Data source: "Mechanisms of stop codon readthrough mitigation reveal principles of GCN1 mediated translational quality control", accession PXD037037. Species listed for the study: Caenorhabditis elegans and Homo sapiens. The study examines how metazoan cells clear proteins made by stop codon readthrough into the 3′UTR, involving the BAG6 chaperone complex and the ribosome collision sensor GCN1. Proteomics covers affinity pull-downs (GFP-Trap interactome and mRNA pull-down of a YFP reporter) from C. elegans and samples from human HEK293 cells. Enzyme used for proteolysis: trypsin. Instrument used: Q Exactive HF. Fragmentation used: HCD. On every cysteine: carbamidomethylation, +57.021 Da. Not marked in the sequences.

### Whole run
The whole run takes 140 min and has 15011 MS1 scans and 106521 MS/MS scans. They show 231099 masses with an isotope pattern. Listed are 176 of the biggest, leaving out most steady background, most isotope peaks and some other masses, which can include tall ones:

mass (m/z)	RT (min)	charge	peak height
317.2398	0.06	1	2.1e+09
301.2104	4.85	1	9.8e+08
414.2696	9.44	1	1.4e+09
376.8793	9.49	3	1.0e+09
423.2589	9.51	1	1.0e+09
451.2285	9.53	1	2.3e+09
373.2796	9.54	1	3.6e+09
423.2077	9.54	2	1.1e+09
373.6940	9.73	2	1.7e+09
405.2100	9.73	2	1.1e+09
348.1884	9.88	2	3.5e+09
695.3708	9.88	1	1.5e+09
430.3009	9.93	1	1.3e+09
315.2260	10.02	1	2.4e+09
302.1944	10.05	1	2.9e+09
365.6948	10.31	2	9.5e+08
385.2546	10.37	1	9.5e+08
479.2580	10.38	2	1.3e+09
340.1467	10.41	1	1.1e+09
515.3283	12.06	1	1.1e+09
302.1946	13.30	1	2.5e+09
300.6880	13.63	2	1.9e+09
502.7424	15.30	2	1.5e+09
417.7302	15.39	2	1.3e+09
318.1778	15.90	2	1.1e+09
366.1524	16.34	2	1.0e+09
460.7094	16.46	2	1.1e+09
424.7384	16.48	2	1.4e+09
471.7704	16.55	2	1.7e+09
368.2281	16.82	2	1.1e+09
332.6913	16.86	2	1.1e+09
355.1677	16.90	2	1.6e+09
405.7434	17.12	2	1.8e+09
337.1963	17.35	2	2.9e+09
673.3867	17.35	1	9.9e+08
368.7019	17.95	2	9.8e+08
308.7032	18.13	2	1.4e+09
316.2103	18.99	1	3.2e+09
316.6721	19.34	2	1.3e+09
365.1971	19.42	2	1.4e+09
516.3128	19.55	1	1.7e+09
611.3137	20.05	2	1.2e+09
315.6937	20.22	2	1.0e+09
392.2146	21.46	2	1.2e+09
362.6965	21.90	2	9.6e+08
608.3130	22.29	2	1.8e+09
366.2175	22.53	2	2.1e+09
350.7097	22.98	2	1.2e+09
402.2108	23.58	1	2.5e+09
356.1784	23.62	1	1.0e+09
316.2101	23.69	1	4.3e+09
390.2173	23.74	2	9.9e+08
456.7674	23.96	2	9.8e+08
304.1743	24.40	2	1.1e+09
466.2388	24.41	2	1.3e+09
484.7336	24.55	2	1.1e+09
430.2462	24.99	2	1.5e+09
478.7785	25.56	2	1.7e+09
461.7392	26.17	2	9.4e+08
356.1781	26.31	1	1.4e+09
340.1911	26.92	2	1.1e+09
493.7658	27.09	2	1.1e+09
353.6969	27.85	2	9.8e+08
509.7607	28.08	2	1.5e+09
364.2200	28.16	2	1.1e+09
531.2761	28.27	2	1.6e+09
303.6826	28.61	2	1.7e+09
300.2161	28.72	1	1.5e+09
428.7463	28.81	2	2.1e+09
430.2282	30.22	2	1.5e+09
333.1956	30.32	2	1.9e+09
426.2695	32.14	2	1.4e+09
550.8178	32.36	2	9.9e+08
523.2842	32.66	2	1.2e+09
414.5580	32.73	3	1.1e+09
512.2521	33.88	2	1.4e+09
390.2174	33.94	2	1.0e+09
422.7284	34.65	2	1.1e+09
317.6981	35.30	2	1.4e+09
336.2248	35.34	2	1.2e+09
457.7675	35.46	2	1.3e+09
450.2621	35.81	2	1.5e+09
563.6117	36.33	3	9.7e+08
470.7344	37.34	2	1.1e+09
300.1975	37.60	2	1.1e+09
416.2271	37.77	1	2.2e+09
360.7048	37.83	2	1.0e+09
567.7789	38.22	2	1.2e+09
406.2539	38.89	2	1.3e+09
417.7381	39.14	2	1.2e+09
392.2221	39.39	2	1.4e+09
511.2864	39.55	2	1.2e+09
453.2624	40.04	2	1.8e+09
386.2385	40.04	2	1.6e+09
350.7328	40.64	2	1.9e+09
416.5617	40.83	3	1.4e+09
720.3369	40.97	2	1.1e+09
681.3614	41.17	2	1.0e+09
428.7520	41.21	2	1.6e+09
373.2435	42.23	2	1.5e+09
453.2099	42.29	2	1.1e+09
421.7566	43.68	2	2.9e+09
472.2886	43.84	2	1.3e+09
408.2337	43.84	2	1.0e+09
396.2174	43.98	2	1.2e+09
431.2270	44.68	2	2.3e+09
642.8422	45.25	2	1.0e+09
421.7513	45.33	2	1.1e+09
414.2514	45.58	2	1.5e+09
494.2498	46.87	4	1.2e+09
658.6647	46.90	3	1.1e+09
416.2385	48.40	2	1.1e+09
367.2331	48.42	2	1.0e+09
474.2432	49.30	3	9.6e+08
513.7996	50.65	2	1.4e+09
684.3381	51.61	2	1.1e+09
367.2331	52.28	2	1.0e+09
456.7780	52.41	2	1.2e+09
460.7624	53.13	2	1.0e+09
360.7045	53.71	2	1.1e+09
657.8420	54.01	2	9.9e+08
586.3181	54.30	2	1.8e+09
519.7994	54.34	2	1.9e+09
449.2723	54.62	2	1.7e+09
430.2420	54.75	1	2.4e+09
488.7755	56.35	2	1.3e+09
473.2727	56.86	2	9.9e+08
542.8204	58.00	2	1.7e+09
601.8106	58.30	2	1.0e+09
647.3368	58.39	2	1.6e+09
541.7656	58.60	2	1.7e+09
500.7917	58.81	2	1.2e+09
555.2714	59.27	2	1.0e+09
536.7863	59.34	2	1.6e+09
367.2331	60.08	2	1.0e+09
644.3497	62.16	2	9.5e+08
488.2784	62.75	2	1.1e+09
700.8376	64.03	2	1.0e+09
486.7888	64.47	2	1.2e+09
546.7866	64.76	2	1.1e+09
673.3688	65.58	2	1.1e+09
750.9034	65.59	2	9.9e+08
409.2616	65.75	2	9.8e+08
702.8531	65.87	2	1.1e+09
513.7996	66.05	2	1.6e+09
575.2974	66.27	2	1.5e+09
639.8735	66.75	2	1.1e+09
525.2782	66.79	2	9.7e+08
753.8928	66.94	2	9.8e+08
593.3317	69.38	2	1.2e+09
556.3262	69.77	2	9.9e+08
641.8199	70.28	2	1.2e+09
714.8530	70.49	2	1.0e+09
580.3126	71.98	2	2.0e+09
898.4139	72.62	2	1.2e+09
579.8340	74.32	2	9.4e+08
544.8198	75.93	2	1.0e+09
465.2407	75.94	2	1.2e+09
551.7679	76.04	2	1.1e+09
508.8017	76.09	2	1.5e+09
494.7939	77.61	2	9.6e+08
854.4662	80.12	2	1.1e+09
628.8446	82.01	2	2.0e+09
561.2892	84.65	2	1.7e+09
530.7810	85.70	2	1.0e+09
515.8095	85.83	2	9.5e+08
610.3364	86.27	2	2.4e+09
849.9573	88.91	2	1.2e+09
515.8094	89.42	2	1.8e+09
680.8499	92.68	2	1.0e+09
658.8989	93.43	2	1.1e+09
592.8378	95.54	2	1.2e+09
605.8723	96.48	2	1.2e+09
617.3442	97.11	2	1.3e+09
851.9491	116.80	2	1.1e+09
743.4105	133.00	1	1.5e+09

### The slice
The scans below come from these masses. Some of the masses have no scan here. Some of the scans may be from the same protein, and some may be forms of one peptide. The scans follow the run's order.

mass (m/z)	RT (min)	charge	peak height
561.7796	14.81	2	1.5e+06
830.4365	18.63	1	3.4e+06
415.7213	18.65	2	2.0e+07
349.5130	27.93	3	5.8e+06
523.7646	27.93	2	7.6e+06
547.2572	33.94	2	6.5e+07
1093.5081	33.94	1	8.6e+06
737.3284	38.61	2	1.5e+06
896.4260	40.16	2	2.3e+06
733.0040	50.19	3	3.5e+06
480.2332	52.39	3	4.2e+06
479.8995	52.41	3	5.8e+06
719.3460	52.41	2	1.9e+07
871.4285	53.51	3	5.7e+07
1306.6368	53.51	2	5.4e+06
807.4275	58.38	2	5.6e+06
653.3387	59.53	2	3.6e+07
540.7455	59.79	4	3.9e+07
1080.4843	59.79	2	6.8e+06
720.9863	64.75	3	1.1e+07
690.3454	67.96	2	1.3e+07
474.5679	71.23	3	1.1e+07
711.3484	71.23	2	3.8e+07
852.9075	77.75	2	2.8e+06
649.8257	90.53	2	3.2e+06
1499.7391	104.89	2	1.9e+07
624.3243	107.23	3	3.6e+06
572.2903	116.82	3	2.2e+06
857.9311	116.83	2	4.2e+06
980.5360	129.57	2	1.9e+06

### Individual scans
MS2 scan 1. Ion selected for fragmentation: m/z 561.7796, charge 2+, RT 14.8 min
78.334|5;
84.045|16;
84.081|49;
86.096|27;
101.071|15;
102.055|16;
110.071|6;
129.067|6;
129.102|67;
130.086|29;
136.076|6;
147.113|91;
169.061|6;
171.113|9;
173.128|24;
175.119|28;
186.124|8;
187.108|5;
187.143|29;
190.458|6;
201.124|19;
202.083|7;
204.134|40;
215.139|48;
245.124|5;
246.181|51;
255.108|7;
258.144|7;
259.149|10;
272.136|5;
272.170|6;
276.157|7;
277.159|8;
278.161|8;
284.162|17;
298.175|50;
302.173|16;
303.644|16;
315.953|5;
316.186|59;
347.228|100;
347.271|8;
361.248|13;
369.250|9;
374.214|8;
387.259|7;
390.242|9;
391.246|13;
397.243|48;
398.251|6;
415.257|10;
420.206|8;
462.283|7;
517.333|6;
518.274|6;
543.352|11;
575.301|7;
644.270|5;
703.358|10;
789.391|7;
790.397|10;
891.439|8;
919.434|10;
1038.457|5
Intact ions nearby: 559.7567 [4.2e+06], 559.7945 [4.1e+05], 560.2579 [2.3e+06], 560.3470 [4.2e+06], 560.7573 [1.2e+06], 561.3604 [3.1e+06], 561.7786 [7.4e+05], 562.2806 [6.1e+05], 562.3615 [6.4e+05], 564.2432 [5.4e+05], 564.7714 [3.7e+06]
Interpretation: DRFVGQSEGK
Est. probability: 0.99
From: SAFB-like transcription modulator (SLTM, Q9NWH9, Homo sapiens)
Fragment matches:
* 84.045 = E-H2O immonium
* 84.081 = K-NH3 immonium
* 101.071 = Q immonium
* 102.055 = E immonium
* 129.102 = y1-H2O
* 130.086 = y1-NH3
* 147.113 = y1
* 186.124 = y2-H2O
* 187.108 = y2-NH3
* 204.134 = y2
* 255.108 = b2-NH3
* 272.136 = b2
* 420.206 = y4
* 518.274 = b4
* 575.301 = b5
* 703.358 = b6
* 790.397 = b7
* 891.439 = a8
* 919.434 = b8

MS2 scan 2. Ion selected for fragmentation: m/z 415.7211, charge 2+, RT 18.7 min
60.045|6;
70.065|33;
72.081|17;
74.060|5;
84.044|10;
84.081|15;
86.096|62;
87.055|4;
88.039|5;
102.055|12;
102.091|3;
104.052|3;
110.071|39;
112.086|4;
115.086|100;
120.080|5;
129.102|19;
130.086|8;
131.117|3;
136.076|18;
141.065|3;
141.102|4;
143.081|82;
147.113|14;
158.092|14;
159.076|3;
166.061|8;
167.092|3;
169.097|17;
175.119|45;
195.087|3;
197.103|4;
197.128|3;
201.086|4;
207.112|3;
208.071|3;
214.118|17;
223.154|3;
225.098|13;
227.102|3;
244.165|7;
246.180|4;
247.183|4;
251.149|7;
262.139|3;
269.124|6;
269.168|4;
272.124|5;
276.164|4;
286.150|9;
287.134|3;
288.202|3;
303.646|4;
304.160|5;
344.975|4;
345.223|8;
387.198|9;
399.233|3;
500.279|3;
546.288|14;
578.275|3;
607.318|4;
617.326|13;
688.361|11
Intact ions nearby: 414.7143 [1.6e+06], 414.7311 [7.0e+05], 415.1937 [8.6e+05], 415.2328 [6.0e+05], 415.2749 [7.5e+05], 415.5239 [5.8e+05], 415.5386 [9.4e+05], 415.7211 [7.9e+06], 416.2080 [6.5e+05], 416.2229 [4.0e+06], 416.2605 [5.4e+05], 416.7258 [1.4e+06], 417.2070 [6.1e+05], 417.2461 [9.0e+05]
Interpretation: AAAAELER
Est. probability: 0.95
From: Chondroitin sulfate glucuronyltransferase (CHPF2, Q9P2E5, Homo sapiens)
Fragment matches:
* 84.044 = E-H2O immonium
* 86.096 = L/I immonium
* 102.055 = E immonium
* 112.086 = R-NH3 immonium
* 115.086 = a2
* 143.081 = b2
* 158.092 = y1-NH3
* 175.119 = y1
* 201.086 = int(AE)
* 214.118 = b3
* 272.124 = int(AAE)
* 286.150 = y2-H2O
* 287.134 = y2-NH3
* 304.160 = y2
* 399.233 = y3-H2O
* 546.288 = y4
* 617.326 = y5
* 688.361 = y6

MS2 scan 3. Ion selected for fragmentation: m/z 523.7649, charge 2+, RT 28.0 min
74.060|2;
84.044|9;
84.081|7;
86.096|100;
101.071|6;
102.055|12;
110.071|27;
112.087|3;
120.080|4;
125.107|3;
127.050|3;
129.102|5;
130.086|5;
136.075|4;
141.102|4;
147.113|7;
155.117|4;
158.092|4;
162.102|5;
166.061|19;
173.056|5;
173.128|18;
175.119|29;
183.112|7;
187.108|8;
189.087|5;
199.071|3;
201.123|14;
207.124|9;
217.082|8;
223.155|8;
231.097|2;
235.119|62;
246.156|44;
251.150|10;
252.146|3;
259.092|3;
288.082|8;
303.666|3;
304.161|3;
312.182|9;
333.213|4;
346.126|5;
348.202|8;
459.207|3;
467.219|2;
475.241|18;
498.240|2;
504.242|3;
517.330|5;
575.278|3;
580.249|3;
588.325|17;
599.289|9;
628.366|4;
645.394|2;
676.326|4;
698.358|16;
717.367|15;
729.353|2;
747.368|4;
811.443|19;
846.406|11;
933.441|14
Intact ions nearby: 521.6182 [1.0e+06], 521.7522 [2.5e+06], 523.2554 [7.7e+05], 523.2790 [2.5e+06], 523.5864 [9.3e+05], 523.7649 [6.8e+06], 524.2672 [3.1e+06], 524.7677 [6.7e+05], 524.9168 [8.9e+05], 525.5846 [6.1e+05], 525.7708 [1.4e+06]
Interpretation: LSEELYHR
Est. probability: 0.99
From: Chondroitin sulfate glucuronyltransferase (CHPF2, Q9P2E5, Homo sapiens)
Fragment matches:
* 84.044 = E-H2O immonium
* 86.096 = L/I immonium
* 102.055 = E immonium
* 110.071 = H immonium
* 112.087 = R-NH3 immonium
* 136.075 = Y immonium
* 158.092 = y1-NH3
* 173.128 = a2
* 175.119 = y1
* 183.112 = b2-H2O
* 189.087 = int(SE-CO)
* 199.071 = int(SE-H2O)
* 201.123 = b2
* 217.082 = int(SE)
* 231.097 = int(EE-CO)
* 259.092 = int(EE)
* 346.126 = int(SEE)
* 459.207 = b4
* 467.219 = y7++
* 475.241 = y3
* 588.325 = y4
* 717.367 = y5
* 846.406 = y6
* 933.441 = y7

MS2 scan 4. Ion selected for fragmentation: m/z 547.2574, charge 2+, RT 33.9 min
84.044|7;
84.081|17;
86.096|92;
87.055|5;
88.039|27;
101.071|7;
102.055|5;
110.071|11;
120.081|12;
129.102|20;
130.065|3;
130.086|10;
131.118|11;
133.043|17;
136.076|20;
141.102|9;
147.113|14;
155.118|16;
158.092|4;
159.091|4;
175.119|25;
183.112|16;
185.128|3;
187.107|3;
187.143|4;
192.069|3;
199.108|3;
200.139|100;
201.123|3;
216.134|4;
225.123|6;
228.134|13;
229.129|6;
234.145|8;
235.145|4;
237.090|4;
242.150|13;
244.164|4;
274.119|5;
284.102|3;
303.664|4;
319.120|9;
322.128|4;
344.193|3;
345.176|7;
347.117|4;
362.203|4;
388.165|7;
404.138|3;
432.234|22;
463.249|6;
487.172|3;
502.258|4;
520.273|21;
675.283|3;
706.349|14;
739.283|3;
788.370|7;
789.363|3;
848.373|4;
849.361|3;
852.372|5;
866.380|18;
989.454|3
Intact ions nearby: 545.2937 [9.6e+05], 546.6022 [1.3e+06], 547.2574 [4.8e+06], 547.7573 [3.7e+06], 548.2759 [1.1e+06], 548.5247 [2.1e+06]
Interpretation: NICWGTQSK
Est. probability: 0.99
From: Large ribosomal subunit protein mL65 (MRPS30, Q9NP92, Homo sapiens)
Fragment matches:
* 84.044 = Q-NH3 immonium
* 84.081 = K-NH3 immonium
* 86.096 = L/I immonium
* 87.055 = a1
* 101.071 = Q immonium
* 129.102 = y1-H2O
* 130.086 = y1-NH3
* 133.043 = C(cam) immonium
* 147.113 = y1
* 159.091 = W immonium
* 200.139 = a2
* 216.134 = y2-H2O
* 228.134 = b2
* 234.145 = y2
* 319.120 = int(CW-CO)
* 344.193 = y3-H2O
* 345.176 = y3-NH3
* 347.117 = int(CW)
* 362.203 = y3
* 388.165 = b3
* 404.138 = int(CWG)
* 463.249 = y4
* 502.258 = y5-H2O
* 520.273 = y5
* 706.349 = y6
* 848.373 = y7-H2O
* 849.361 = y7-NH3
* 866.380 = y7

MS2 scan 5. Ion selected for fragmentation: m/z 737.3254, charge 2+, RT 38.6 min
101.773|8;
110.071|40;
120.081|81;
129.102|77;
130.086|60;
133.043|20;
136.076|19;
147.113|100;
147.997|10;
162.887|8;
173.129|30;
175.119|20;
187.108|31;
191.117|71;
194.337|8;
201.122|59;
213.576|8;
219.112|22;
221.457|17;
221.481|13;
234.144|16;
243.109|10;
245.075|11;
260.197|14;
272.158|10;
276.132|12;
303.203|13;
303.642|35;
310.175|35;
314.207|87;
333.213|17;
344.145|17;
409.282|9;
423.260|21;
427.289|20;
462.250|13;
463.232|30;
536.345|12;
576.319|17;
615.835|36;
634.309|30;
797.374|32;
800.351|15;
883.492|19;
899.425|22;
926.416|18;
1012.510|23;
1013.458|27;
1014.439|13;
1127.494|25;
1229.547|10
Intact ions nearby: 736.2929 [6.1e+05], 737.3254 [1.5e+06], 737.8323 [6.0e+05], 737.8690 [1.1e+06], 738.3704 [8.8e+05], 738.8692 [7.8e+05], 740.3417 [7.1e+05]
Interpretation: AFQNSEYGDDSIK
Est. probability: 0.99
From: PAX3- and PAX7-binding protein 1 (PAXBP1, Q9Y5B6, Homo sapiens)
Fragment matches:
* 120.081 = F immonium
* 129.102 = y1-H2O
* 130.086 = y1-NH3
* 136.076 = Y immonium
* 147.113 = y1
* 191.117 = a2
* 219.112 = b2
* 260.197 = y2
* 462.250 = y4
* 634.309 = y6
* 797.374 = y7
* 926.416 = y8
* 1013.458 = y9
* 1127.494 = y10

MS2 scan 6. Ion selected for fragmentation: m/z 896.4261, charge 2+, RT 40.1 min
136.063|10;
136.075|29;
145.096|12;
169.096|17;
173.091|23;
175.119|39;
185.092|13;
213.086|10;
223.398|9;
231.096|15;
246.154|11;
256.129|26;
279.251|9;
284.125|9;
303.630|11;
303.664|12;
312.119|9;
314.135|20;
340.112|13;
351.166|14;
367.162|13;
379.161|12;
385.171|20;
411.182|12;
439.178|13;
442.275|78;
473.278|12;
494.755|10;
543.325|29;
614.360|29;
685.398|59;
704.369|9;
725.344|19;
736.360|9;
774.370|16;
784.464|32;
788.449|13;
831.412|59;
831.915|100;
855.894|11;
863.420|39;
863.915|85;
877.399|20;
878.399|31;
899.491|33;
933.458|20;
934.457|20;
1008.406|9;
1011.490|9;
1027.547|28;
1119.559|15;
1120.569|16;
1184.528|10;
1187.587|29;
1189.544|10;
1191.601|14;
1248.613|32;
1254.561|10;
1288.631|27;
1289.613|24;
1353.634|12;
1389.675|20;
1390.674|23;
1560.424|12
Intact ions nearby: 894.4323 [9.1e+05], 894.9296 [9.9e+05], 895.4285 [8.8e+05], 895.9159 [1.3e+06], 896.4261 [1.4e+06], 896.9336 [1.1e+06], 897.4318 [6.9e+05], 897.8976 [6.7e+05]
Interpretation: TATETTCQDVAATPVAR
Est. probability: 0.99
From: Large ribosomal subunit protein mL65 (MRPS30, Q9NP92, Homo sapiens)
Fragment matches:
* 145.096 = a2
* 173.091 = b2
* 175.119 = y1
* 246.154 = y2
* 256.129 = b3-H2O
* 385.171 = b4-H2O
* 442.275 = y4
* 543.325 = y5
* 614.360 = y6
* 685.398 = y7
* 784.464 = y8
* 899.491 = y9
* 1008.406 = b9
* 1027.547 = y10
* 1187.587 = y11
* 1288.631 = y12
* 1389.675 = y13
* 1390.674 = y13 isotope

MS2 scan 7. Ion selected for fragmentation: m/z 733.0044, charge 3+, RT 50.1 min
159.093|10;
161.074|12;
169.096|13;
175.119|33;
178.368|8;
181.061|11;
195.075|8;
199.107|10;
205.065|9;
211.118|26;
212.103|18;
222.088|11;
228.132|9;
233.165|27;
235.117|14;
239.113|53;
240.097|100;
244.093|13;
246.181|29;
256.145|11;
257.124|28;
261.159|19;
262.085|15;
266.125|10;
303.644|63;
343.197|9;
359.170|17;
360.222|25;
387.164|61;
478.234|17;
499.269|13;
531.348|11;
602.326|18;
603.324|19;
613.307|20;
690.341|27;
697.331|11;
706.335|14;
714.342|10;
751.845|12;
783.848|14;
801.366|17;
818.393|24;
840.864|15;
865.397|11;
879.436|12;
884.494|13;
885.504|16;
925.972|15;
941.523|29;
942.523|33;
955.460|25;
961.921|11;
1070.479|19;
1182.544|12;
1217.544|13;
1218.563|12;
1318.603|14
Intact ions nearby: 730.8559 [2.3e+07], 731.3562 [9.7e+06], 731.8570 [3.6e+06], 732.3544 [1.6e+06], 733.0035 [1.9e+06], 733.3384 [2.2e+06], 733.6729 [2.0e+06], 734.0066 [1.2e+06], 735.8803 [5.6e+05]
Interpretation: QQFLNM[Oxidation]TTFDHQNSENVK
Est. probability: 0.99
From: Afadin- and alpha-actinin-binding protein (SSX2IP, Q9Y2D8, Homo sapiens)
Fragment matches:
* 228.132 = int(LN)
* 233.165 = int(FL-CO)
* 239.113 = b2-H2O
* 240.097 = b2-NH3
* 244.093 = int(EN)
* 246.181 = y2
* 257.124 = b2
* 261.159 = int(FL)
* 262.085 = int(NM[Oxidation])
* 266.125 = int(HQ)
* 343.197 = y3-NH3
* 360.222 = y3
* 387.164 = b3-NH3
* 478.234 = y8++
* 499.269 = b4-H2O
* 613.307 = b5-H2O
* 690.341 = y6
* 751.845 = y13-CH4SO++
* 783.848 = y13++
* 801.366 = y7-NH3
* 818.393 = y7
* 840.864 = y14++
* 955.460 = y8
* 961.921 = y16-H2O++
* 1070.479 = y9
* 1217.544 = y10
* 1318.603 = y11

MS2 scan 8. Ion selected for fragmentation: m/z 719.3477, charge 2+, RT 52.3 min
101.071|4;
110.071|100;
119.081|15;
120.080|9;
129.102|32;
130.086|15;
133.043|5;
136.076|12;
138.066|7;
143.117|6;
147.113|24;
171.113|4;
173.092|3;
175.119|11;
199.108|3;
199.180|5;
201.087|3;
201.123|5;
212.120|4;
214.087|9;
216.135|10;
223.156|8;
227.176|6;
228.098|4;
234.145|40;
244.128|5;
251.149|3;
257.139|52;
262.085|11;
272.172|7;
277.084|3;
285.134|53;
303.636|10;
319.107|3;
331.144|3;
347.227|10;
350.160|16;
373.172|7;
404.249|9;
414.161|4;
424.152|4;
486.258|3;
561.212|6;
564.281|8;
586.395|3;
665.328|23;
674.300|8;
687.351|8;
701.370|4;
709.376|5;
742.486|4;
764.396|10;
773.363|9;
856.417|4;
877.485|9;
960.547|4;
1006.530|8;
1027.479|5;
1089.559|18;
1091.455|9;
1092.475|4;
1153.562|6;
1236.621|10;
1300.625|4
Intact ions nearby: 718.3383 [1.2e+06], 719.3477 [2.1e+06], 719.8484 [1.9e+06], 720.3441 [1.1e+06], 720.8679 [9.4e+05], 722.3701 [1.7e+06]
Interpretation: HFM[Oxidation]ELVTCGLSK
Est. probability: 0.99
From: Small ribosomal subunit protein mS31 (MRPS31, Q92665, Homo sapiens)
Fragment matches:
* 110.071 = H immonium
* 120.080 = F immonium
* 129.102 = y1-H2O
* 130.086 = y1-NH3
* 133.043 = C(cam) immonium
* 143.117 = int(GL-CO)
* 147.113 = y1
* 171.113 = int(GL)
* 201.123 = int(VT)
* 216.135 = y2-H2O
* 234.145 = y2
* 257.139 = a2
* 262.085 = int(TC)
* 277.084 = int(M[Oxidation]E)
* 285.134 = b2
* 319.107 = int(TCG)
* 331.144 = int(CGL)
* 347.227 = y3
* 404.249 = y4
* 414.161 = b3-H2O
* 424.152 = int(FM[Oxidation]E)
* 561.212 = b4
* 564.281 = y5
* 665.328 = y6
* 674.300 = b5
* 687.351 = precursor-CH4SO++
* 764.396 = y7
* 773.363 = b6
* 877.485 = y8
* 1006.530 = y9
* 1089.559 = y10-CH4SO
* 1091.455 = b9
* 1153.562 = y10
* 1236.621 = y11-CH4SO
* 1300.625 = y11

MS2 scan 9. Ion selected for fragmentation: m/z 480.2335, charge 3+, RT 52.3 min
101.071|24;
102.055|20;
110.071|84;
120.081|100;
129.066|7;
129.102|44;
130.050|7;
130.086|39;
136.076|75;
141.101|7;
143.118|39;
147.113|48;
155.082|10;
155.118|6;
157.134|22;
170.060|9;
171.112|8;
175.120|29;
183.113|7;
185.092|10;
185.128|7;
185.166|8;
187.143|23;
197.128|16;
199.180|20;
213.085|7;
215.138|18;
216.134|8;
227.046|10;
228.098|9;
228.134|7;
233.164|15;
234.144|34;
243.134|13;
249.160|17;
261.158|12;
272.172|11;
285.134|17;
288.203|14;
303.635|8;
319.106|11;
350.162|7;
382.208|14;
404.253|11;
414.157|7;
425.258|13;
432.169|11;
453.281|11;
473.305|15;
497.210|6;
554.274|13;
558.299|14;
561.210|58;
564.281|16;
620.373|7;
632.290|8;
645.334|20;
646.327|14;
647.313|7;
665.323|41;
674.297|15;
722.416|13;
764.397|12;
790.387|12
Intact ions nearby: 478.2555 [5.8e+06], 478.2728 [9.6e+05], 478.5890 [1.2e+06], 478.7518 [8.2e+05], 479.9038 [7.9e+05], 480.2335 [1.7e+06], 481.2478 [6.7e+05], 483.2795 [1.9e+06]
Interpretation: HFM[Oxidation]ELVTCGLSK as its M+1 isotope
Est. probability: 0.99
From: Small ribosomal subunit protein mS31 (MRPS31, Q92665, Homo sapiens)
Fragment matches:
* 102.055 = E immonium
* 110.071 = H immonium
* 120.081 = F immonium
* 129.102 = y1-H2O
* 130.086 = y1-NH3
* 143.118 = int(GL-CO)
* 147.113 = y1
* 171.112 = int(GL)
* 215.138 = int(EL-CO)
* 216.134 = y2-H2O
* 234.144 = y2
* 243.134 = int(EL)
* 285.134 = b2
* 319.106 = int(TCG)
* 404.253 = y4
* 414.157 = b3-H2O
* 432.169 = b3
* 497.210 = b4-CH4SO
* 561.210 = b4
* 564.281 = y5
* 647.313 = y6-H2O
* 665.323 = y6
* 674.297 = b5
* 764.397 = y7

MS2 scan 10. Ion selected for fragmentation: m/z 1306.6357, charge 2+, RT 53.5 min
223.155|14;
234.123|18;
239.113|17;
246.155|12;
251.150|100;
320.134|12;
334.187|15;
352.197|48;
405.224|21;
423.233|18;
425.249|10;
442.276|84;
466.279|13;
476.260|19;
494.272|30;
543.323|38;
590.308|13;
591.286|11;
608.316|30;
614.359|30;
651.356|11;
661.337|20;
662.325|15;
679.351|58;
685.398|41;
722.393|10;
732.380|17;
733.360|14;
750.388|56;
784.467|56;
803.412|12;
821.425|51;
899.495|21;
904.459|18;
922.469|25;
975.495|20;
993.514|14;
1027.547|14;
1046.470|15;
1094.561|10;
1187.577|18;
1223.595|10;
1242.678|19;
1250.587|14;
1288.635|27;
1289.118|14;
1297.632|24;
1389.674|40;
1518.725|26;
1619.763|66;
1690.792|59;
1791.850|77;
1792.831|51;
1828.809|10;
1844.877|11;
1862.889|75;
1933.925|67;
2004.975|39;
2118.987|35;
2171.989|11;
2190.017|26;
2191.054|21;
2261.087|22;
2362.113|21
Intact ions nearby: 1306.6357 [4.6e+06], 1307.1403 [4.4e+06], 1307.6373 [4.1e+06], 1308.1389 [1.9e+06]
Compared with scan 6, this peptide measures about 820.42 Da heavier. Recurring here: that scan's y6, y7, y8, y9, y10, y11, y12 and y13. Moved by the same mass: that scan's b2 to 993.514 (b11 here), b9 to 1828.809 (b18 here).
Interpretation: LHTAANAAATATETTCQDVAATPVAR
Est. probability: 0.99
From: Large ribosomal subunit protein mL65 (MRPS30, Q9NP92, Homo sapiens)
Fragment matches:
* 223.155 = a2
* 239.113 = int(HT)
* 246.155 = y2
* 251.150 = b2
* 334.187 = b3-H2O
* 352.197 = b3
* 405.224 = b4-H2O
* 423.233 = b4
* 425.249 = y4-NH3
* 442.276 = y4
* 466.279 = a5
* 476.260 = b5-H2O
* 494.272 = b5
* 543.323 = y5
* 590.308 = b6-H2O
* 591.286 = b6-NH3
* 608.316 = b6
* 614.359 = y6
* 651.356 = a7
* 661.337 = b7-H2O
* 662.325 = b7-NH3
* 679.351 = b7
* 685.398 = y7
* 722.393 = a8
* 732.380 = b8-H2O
* 733.360 = b8-NH3
* 750.388 = b8
* 784.467 = y8
* 803.412 = b9-H2O
* 821.425 = b9
* 899.495 = y9
* 904.459 = b10-H2O
* 922.469 = b10
* 975.495 = b11-H2O
* 993.514 = b11
* 1027.547 = y10
* 1094.561 = b12
* 1187.577 = y11
* 1223.595 = b13
* 1288.635 = y12
* 1297.632 = precursor-H2O++
* 1389.674 = y13
* 1518.725 = y14
* 1619.763 = y15
* 1690.792 = y16
* 1791.850 = y17
* 1828.809 = b18
* 1844.877 = y18-H2O
* 1862.889 = y18
* 1933.925 = y19
* 2004.975 = y20
* 2118.987 = y21
* 2190.017 = y22
* 2261.087 = y23
* 2362.113 = y24

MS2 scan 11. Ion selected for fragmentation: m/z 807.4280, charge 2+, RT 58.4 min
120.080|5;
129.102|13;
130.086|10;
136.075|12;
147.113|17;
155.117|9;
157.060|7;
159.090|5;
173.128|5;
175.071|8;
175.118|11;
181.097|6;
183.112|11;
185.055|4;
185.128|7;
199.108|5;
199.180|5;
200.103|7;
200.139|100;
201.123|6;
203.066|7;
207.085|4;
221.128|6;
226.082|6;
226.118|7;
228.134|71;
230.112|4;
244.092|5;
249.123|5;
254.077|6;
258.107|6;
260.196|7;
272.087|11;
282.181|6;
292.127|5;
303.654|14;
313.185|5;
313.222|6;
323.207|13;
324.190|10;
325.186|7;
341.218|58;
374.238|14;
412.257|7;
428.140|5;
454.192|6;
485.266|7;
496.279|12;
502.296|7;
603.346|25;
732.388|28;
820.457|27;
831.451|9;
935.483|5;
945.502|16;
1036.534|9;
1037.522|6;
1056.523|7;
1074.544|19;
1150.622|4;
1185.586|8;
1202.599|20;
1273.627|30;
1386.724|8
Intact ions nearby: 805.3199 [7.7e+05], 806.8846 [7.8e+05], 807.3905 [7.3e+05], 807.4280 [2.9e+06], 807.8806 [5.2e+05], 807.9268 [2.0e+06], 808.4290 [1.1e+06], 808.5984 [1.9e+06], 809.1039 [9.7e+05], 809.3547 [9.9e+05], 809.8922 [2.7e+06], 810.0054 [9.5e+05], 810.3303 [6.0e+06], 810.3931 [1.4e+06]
Interpretation: NLLAQENVETQNLK
Est. probability: 0.99
From: Afadin- and alpha-actinin-binding protein (SSX2IP, Q9Y2D8, Homo sapiens)
Fragment matches:
* 129.102 = y1-H2O
* 130.086 = y1-NH3
* 147.113 = y1
* 185.128 = int(LA)
* 200.103 = int(AQ)
* 200.139 = a2
* 226.082 = int(EN-H2O)
* 228.134 = b2
* 230.112 = int(TQ)
* 244.092 = int(EN)
* 258.107 = int(QE)
* 260.196 = y2
* 313.185 = int(LAQ)
* 313.222 = a3
* 323.207 = b3-H2O
* 324.190 = b3-NH3
* 341.218 = b3
* 374.238 = y3
* 412.257 = b4
* 485.266 = y4-NH3
* 502.296 = y4
* 603.346 = y5
* 732.388 = y6
* 831.451 = y7
* 945.502 = y8
* 1056.523 = y9-H2O
* 1074.544 = y9
* 1185.586 = y10-NH3
* 1202.599 = y10
* 1273.627 = y11
* 1386.724 = y12

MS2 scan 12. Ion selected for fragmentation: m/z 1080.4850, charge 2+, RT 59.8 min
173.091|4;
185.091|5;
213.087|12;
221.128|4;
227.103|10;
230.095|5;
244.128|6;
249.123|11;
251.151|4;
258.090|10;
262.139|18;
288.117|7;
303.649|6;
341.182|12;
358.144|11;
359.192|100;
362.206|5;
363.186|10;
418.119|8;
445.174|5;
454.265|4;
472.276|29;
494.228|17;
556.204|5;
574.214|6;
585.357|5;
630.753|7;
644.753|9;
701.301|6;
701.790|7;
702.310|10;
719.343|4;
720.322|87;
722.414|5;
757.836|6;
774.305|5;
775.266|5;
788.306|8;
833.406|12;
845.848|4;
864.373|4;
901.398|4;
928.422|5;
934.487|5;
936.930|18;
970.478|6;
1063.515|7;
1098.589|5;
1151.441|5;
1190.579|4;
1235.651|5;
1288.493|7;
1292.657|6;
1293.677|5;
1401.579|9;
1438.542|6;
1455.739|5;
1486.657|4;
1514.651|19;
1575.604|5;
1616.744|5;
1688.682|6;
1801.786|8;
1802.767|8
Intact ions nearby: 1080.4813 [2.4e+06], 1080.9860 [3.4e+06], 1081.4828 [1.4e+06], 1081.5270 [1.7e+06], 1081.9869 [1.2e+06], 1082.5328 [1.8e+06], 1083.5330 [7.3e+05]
Interpretation: TADPCCYGHTQFHLLPDK
Est. probability: 0.99
From: Large ribosomal subunit protein mL65 (MRPS30, Q9NP92, Homo sapiens)
Fragment matches:
* 173.091 = b2
* 185.091 = int(DP-CO)
* 213.087 = int(DP)
* 230.095 = int(PC-CO)
* 244.128 = y2-H2O
* 251.151 = int(HL)
* 258.090 = int(PC)
* 262.139 = y2
* 288.117 = b3
* 341.182 = y3-H2O
* 359.192 = y3
* 418.119 = int(PCC)
* 454.265 = y4-H2O
* 472.276 = y4
* 585.357 = y5
* 722.414 = y6
* 775.266 = int(PCCYGH)
* 788.306 = b13++
* 901.398 = b15++
* 928.422 = y15-NH3++
* 936.930 = y15++
* 1098.589 = y9
* 1235.651 = y10
* 1292.657 = y11
* 1438.542 = b12
* 1455.739 = y12
* 1575.604 = b13
* 1688.682 = b14
* 1801.786 = b15

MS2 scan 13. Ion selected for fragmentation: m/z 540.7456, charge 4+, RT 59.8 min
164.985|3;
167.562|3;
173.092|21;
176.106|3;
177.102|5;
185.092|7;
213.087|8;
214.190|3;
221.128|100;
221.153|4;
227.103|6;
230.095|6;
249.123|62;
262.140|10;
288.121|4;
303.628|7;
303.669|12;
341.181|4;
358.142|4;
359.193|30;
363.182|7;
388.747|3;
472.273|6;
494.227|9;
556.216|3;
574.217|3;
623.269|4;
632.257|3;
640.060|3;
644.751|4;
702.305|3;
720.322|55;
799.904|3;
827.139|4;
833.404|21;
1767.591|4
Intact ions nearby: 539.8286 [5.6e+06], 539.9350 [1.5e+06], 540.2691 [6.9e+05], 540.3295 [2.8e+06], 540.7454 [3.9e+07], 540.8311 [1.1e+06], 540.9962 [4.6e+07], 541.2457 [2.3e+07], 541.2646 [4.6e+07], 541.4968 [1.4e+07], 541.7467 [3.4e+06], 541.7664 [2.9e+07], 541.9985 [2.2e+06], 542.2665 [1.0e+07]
Same neutral mass as scan 12, at another charge and at about the same time. Shared peaks include scan 12's b2, b3, y2, y3 and y4.
Interpretation: TADPCCYGHTQFHLLPDK
Est. probability: 0.90
From: Large ribosomal subunit protein mL65 (MRPS30, Q9NP92, Homo sapiens)
Fragment matches:
* 173.092 = b2
* 262.140 = y2
* 288.121 = b3
* 341.181 = y3-H2O
* 359.193 = y3
* 472.273 = y4

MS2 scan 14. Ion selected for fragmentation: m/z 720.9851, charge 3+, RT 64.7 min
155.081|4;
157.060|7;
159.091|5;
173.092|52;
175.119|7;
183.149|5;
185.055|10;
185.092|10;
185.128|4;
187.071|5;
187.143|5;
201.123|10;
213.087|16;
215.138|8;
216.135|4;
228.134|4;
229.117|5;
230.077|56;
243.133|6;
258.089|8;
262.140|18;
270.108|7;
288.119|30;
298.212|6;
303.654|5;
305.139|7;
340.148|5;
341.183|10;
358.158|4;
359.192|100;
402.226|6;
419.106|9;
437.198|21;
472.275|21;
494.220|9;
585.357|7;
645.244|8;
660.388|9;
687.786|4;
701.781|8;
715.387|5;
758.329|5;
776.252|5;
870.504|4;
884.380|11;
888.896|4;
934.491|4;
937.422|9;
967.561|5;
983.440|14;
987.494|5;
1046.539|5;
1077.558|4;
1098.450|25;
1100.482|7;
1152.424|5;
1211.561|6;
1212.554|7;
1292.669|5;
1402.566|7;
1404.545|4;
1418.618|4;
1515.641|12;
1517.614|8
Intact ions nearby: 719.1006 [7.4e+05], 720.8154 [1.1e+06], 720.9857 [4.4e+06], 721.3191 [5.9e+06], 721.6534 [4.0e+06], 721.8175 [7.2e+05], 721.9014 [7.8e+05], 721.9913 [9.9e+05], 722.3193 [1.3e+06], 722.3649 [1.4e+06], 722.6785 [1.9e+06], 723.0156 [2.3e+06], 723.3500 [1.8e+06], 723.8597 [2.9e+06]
Against scan 12, this peptide measures about 0.98 Da heavier. The peaks in common include scan 12's b2, b3, y2, y3, y4 and y5. Shifted by that mass, divided by the ion's charge: scan 12's y15++ to 937.422.
Interpretation: TADPCCYGHTQ[Deamidated]FHLLPDK
Est. probability: 0.75
Competing matches: other [0.25]
From: Large ribosomal subunit protein mL65 (MRPS30, Q9NP92, Homo sapiens), if the peptide is right
Fragment matches:
* 155.081 = b2-H2O
* 173.092 = b2
* 262.140 = y2
* 270.108 = b3-H2O
* 288.119 = b3
* 341.183 = y3-H2O
* 359.192 = y3
* 472.275 = y4
* 585.357 = y5
* 888.896 = y14++
* 937.422 = y15++

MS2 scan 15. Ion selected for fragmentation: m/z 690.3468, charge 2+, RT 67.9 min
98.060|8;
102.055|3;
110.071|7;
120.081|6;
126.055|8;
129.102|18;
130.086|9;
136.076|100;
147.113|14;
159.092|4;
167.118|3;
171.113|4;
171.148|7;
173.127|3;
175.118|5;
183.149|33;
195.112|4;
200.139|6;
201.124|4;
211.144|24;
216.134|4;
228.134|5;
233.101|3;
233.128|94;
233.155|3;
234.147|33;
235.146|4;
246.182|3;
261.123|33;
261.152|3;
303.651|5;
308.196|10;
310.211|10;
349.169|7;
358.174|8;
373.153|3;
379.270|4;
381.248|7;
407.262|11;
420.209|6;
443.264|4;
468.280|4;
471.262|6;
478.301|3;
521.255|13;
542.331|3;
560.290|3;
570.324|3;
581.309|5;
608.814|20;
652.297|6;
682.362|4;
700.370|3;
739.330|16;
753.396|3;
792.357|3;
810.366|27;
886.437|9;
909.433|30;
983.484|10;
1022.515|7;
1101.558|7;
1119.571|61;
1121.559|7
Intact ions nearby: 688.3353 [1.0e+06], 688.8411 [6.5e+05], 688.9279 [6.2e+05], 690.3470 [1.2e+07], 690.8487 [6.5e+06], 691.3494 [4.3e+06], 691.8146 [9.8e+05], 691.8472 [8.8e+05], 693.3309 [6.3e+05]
Interpretation: YPPIVASMTADSK
Est. probability: 0.99
From: Large ribosomal subunit protein mL65 (MRPS30, Q9NP92, Homo sapiens)
Fragment matches:
* 129.102 = y1-H2O
* 130.086 = y1-NH3
* 136.076 = Y immonium
* 147.113 = y1
* 167.118 = int(PP-CO)
* 171.113 = int(VA)
* 183.149 = int(PI-CO)
* 195.112 = int(PP)
* 211.144 = int(PI)
* 216.134 = y2-H2O
* 233.128 = a2
* 234.147 = y2
* 261.123 = b2
* 308.196 = int(PPI)
* 310.211 = int(PIV)
* 349.169 = y3
* 358.174 = b3
* 381.248 = int(PIVA)
* 407.262 = int(PPIV)
* 420.209 = y4
* 443.264 = a4
* 468.280 = int(PIVAS)
* 471.262 = b4
* 478.301 = int(PPIVA)
* 521.255 = y5
* 542.331 = a5
* 560.290 = y11++
* 570.324 = b5
* 608.814 = y12++
* 652.297 = y6
* 739.330 = y7
* 792.357 = y8-H2O
* 810.366 = y8
* 909.433 = y9
* 1022.515 = y10
* 1101.558 = y11-H2O
* 1119.571 = y11

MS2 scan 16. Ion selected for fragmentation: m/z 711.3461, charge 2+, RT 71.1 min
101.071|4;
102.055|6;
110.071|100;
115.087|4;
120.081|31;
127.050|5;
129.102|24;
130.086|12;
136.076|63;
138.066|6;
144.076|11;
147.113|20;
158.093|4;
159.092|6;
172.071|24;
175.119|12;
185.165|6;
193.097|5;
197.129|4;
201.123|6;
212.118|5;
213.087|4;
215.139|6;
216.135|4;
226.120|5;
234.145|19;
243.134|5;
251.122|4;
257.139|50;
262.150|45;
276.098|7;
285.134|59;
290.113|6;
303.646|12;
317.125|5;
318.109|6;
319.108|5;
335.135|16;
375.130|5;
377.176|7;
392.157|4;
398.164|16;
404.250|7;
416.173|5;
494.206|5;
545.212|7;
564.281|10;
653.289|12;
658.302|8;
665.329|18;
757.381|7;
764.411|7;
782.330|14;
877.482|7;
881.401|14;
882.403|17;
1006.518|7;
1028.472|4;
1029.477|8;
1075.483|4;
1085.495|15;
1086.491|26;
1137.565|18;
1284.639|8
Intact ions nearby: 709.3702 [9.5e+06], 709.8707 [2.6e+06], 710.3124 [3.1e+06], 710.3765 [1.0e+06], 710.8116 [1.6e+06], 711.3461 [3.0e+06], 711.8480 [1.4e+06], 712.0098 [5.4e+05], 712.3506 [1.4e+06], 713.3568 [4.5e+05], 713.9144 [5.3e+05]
Relative to scan 8, the neutral mass is about 16.00 Da lighter. Recurring here: scan 8's b2, y1, y2, y4, y5, y6, y8 and y9. Shifted by that mass: that scan's b4 to 545.212, b5 to 658.302, y10 to 1137.565, y11 to 1284.639.
Interpretation: HFMELVTCGLSK
Est. probability: 0.99
From: Small ribosomal subunit protein mS31 (MRPS31, Q92665, Homo sapiens)
Fragment matches:
* 102.055 = E immonium
* 110.071 = H immonium
* 120.081 = F immonium
* 129.102 = y1-H2O
* 130.086 = y1-NH3
* 147.113 = y1
* 201.123 = int(VT)
* 215.139 = int(EL-CO)
* 216.135 = y2-H2O
* 234.145 = y2
* 243.134 = int(EL)
* 257.139 = a2
* 285.134 = b2
* 319.108 = int(TCG)
* 398.164 = b3-H2O
* 404.250 = y4
* 416.173 = b3
* 545.212 = b4
* 564.281 = y5
* 658.302 = b5
* 665.329 = y6
* 877.482 = y8
* 1006.518 = y9
* 1075.483 = b9
* 1137.565 = y10
* 1284.639 = y11
Probably mixed in: NGYGFVEFEDSR (2+), giving b2 172.071, y1 175.119, y2 262.150, b3 335.135, y3 377.176, b4 392.157, y5 653.289, y6 782.330, y7 881.401, y8 1028.472, y9 1085.495

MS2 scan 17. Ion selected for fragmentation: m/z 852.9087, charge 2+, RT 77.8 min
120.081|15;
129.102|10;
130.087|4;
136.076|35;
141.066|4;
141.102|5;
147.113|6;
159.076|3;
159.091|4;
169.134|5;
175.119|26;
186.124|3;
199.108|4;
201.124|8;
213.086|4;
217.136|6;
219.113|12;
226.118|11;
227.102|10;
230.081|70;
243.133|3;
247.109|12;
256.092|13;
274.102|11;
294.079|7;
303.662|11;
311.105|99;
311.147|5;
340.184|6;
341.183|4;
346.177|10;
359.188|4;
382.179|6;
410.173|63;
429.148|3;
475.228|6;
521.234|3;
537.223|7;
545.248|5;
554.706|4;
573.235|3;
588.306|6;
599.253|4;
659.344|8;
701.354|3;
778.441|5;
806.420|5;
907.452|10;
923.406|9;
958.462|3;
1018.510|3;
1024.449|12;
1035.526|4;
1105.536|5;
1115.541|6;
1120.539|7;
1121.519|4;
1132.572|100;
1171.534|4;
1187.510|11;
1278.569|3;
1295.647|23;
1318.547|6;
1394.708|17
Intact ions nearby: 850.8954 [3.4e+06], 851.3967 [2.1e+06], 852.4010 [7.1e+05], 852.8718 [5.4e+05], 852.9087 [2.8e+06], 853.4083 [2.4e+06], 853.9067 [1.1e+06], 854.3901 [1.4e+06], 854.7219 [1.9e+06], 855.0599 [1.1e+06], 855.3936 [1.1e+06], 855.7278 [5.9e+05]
Interpretation: YM[Oxidation]VYPQTFALNADR
Est. probability: 0.99
From: Large ribosomal subunit protein mL65 (MRPS30, Q9NP92, Homo sapiens)
Fragment matches:
* 120.081 = F immonium
* 136.076 = Y immonium
* 175.119 = y1
* 219.113 = int(FA)
* 226.118 = int(PQ)
* 247.109 = b2-CH4SO
* 311.105 = b2
* 346.177 = b3-CH4SO
* 382.179 = a3
* 410.173 = b3
* 475.228 = y4
* 573.235 = b4
* 588.306 = y5
* 659.344 = y6
* 806.420 = y7
* 907.452 = y8
* 1018.510 = y9-NH3
* 1035.526 = y9
* 1115.541 = y10-NH3
* 1132.572 = y10
* 1295.647 = y11
* 1394.708 = y12

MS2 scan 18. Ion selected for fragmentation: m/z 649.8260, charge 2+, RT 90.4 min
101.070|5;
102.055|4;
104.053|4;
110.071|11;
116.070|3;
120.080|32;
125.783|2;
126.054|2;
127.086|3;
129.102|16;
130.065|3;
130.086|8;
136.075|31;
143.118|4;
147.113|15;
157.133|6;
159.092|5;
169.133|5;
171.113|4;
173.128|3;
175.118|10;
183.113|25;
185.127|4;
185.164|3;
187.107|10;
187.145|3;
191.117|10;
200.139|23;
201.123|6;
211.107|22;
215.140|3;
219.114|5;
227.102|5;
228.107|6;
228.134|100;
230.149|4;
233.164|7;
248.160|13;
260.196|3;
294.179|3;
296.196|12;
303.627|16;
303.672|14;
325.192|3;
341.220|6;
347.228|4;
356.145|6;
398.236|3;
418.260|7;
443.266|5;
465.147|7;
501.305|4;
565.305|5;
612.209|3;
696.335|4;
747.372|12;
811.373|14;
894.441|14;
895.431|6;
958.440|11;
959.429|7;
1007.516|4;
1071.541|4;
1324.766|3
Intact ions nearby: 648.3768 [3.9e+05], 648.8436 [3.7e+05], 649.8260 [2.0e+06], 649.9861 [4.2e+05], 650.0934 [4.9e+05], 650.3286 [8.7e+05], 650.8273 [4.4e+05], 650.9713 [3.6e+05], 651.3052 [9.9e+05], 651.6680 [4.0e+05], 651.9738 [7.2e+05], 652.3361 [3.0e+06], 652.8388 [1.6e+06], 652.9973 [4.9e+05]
Interpretation: LNIFDMM[Oxidation]AVTK
Est. probability: 0.90
Competing matches: LNIFDM[Oxidation]MAVTK [0.05]
The fragments leave the site open.
From: Small ribosomal subunit protein mS31 (MRPS31, Q92665, Homo sapiens)
Fragment matches (best match):
* 104.053 = M immonium
* 120.080 = F immonium
* 129.102 = y1-H2O
* 130.086 = y1-NH3
* 143.118 = int(AV-CO)
* 147.113 = y1
* 171.113 = int(AV)
* 173.128 = int(VT-CO)
* 183.113 = int(VT-H2O)
* 200.139 = a2
* 201.123 = int(VT)
* 211.107 = b2-NH3
* 228.134 = b2
* 230.149 = y2-H2O
* 248.160 = y2
* 341.220 = b3
* 347.228 = y3
* 418.260 = y4
* 465.147 = int(DMM[Oxidation]A)
* 501.305 = y5-CH4SO
* 565.305 = y5
* 696.335 = y6
* 747.372 = y7-CH4SO
* 811.373 = y7
* 894.441 = y8-CH4SO
* 958.440 = y8
* 1007.516 = y9-CH4SO
* 1071.541 = y9

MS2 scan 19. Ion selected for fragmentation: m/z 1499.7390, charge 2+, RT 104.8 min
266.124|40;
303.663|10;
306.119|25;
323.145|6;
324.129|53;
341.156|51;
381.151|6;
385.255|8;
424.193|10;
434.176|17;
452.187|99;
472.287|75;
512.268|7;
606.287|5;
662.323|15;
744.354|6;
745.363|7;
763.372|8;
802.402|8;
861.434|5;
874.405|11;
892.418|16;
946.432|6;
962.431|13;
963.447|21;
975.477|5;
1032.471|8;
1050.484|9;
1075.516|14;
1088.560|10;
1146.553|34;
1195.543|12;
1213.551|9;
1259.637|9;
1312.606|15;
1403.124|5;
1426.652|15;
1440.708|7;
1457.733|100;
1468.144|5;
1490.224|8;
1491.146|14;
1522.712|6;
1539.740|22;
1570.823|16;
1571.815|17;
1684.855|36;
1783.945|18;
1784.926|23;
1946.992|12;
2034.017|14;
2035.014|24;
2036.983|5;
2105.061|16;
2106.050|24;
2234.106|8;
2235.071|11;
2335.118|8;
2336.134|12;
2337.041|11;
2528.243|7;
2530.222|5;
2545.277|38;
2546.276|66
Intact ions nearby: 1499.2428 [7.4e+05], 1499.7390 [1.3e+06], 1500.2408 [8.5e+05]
Interpretation: no reliable match
Several fragments fit a peptide of similar m/z: ADHQPLTEASYVNLPTIALCNTDSPLR (2+), giving b3 324.129, y3 385.255, b4 452.187, y4 472.287, b6 662.323, b7 763.372, y7 802.402, b8 892.418, y8 962.431, b9 963.447, b10 1050.484, y9 1075.516, y10 1146.553, b11 1213.551, y11 1259.637, b13 1426.652, y13 1457.733, b14 1539.740, y14 1570.823, y16 1783.945, y17 1946.992, y19 2105.061, y20 2234.106

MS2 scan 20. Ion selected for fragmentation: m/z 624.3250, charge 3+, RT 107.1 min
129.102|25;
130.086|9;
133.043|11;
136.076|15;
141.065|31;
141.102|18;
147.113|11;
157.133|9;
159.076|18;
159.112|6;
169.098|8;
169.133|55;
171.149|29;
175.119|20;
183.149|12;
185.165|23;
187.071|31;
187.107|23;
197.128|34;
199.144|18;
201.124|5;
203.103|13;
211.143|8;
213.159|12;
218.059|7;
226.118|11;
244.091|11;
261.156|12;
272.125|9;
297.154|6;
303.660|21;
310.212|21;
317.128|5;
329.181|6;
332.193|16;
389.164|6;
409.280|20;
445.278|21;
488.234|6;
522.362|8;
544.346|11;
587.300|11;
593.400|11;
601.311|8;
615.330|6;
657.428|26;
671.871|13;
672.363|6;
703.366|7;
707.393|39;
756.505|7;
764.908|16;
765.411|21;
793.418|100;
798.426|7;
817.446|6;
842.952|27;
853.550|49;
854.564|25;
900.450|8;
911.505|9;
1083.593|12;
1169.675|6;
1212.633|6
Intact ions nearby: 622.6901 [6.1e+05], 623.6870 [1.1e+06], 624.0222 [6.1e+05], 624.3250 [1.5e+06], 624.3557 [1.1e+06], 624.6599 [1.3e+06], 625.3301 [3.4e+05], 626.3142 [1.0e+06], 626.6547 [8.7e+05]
Interpretation: ADVGDALETALEQLNRR
Est. probability: 0.99
From: Chondroitin sulfate glucuronyltransferase (CHPF2, Q9P2E5, Homo sapiens)
Fragment matches:
* 159.076 = a2
* 175.119 = y1
* 187.071 = b2
* 244.091 = int(GDA)
* 272.125 = int(DVG)
* 615.330 = y10++
* 671.871 = y11++
* 707.393 = y12++
* 764.908 = y13++
* 765.411 = y13++ isotope
* 793.418 = y14++
* 798.426 = y6-NH3
* 842.952 = y15++
* 911.505 = y7-NH3
* 1083.593 = y9-NH3
* 1212.633 = y10-NH3

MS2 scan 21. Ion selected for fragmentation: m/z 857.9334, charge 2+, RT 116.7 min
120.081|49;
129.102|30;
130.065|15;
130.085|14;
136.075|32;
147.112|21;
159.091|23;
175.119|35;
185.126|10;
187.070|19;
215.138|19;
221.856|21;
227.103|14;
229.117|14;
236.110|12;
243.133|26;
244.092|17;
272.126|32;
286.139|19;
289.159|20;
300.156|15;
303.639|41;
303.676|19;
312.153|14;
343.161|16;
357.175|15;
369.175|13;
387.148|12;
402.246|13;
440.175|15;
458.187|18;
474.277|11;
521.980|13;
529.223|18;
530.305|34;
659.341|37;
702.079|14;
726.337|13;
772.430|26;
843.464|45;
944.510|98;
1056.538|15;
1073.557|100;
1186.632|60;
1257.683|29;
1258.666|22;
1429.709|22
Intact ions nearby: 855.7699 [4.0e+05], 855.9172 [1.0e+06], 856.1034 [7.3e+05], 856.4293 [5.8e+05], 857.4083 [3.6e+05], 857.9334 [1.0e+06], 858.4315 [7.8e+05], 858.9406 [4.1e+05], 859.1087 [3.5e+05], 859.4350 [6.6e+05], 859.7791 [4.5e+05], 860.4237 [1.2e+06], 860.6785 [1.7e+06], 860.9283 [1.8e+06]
Interpretation: ADVGDALETALEQLNR
Est. probability: 0.99
From: Chondroitin sulfate glucuronyltransferase (CHPF2, Q9P2E5, Homo sapiens)
Fragment matches:
* 175.119 = y1
* 185.126 = int(AL)
* 187.070 = b2
* 215.138 = int(LE-CO)
* 243.133 = int(LE)
* 244.092 = int(GDA)
* 272.126 = int(DVG)
* 286.139 = b3
* 289.159 = y2
* 300.156 = int(DAL)
* 343.161 = b4
* 357.175 = int(GDAL)
* 387.148 = int(DVGD)
* 402.246 = y3
* 440.175 = b5-H2O
* 458.187 = b5
* 529.223 = b6
* 530.305 = y4
* 659.341 = y5
* 772.430 = y6
* 843.464 = y7
* 944.510 = y8
* 1056.538 = b11
* 1073.557 = y9
* 1186.632 = y10
* 1257.683 = y11
* 1429.709 = y13

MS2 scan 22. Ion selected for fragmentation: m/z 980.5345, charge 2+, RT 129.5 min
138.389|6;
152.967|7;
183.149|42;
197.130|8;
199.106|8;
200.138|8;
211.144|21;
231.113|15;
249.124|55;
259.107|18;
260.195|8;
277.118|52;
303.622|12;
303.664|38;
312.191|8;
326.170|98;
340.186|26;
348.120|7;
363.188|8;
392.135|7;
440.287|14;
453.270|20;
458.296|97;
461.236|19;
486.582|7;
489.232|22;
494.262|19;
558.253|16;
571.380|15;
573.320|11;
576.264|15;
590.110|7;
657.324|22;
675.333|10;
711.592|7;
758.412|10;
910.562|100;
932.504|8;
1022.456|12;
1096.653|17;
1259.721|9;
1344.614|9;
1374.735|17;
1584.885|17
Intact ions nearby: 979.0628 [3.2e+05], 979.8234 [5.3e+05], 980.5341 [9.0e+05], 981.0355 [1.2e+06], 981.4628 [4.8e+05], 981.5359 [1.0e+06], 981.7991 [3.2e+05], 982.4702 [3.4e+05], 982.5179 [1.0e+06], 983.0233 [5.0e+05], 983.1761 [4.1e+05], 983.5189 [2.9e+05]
Interpretation: EFVPLDYSVPIEIPTIK
Est. probability: 0.99
From: Large ribosomal subunit protein mL65 (MRPS30, Q9NP92, Homo sapiens)
Fragment matches:
* 183.149 = int(PL-CO)
* 199.106 = int(PT)
* 211.144 = int(PL)
* 249.124 = a2
* 259.107 = b2-H2O
* 260.195 = y2
* 277.118 = b2
* 312.191 = int(IPT)
* 326.170 = int(PLD)
* 340.186 = int(PIE)
* 440.287 = y4-H2O
* 453.270 = int(PIEI)
* 458.296 = y4
* 489.232 = int(PLDY)
* 571.380 = y5
* 576.264 = int(PLDYS)
* 675.333 = int(PLDYSV)
* 910.562 = y8
* 1096.653 = y10
* 1259.721 = y11
* 1374.735 = y12
* 1584.885 = y14

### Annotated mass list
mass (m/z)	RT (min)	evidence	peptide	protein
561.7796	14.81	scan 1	DRFVGQSEGK	SLTM
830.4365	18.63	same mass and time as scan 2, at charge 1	AAAAELER	CHPF2
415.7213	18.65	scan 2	AAAAELER	CHPF2
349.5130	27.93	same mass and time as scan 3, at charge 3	LSEELYHR	CHPF2
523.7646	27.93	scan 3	LSEELYHR	CHPF2
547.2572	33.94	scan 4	NICWGTQSK	MRPS30
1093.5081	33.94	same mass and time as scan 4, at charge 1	NICWGTQSK	MRPS30
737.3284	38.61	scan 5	AFQNSEYGDDSIK	PAXBP1
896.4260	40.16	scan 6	TATETTCQDVAATPVAR	MRPS30
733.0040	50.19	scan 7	QQFLNM[Oxidation]TTFDHQNSENVK	SSX2IP
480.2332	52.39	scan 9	HFM[Oxidation]ELVTCGLSK as its M+1 isotope	MRPS31
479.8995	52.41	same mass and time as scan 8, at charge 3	HFM[Oxidation]ELVTCGLSK	MRPS31
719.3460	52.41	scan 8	HFM[Oxidation]ELVTCGLSK	MRPS31
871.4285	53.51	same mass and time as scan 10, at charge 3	LHTAANAAATATETTCQDVAATPVAR	MRPS30
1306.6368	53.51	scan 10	LHTAANAAATATETTCQDVAATPVAR	MRPS30
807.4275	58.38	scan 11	NLLAQENVETQNLK	SSX2IP
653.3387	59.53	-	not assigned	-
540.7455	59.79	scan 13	TADPCCYGHTQFHLLPDK	MRPS30
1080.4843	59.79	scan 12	TADPCCYGHTQFHLLPDK	MRPS30
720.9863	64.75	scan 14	TADPCCYGHTQ[Deamidated]FHLLPDK (uncertain)	MRPS30, if the peptide is right
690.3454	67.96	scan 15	YPPIVASMTADSK	MRPS30
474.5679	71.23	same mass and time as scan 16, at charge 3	HFMELVTCGLSK	MRPS31
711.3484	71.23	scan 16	HFMELVTCGLSK	MRPS31
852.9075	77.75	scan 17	YM[Oxidation]VYPQTFALNADR	MRPS30
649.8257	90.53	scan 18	LNIFDMM[Oxidation]AVTK (site uncertain)	MRPS31
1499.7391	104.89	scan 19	not assigned	-
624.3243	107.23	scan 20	ADVGDALETALEQLNRR	CHPF2
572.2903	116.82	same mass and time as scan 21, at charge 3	ADVGDALETALEQLNR	CHPF2
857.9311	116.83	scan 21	ADVGDALETALEQLNR	CHPF2
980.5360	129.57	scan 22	EFVPLDYSVPIEIPTIK	MRPS30

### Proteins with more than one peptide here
- Scans 2, 3, 20 and 21: 4 peptides of Chondroitin sulfate glucuronyltransferase (CHPF2, Q9P2E5, Homo sapiens). These scans cover residues 401-417, 547-554 and 737-744 of its 772 residues.
- Scans 4, 6, 10, 12, 13, 15, 17 and 22: 7 peptides of Large ribosomal subunit protein mL65 (MRPS30, Q9NP92, Homo sapiens). These scans cover residues 18-56, 91-104, 249-265, 288-305 and 391-399 of its 439 residues. Scan 14 may belong here too.
- Scans 7 and 11: 2 peptides of Afadin- and alpha-actinin-binding protein (SSX2IP, Q9Y2D8, Homo sapiens). These scans cover residues 113-126 and 477-494 of its 614 residues.
- Scans 8, 9, 16 and 18: 2 peptides of Small ribosomal subunit protein mS31 (MRPS31, Q92665, Homo sapiens). These scans cover residues 256-266 and 349-360 of its 395 residues.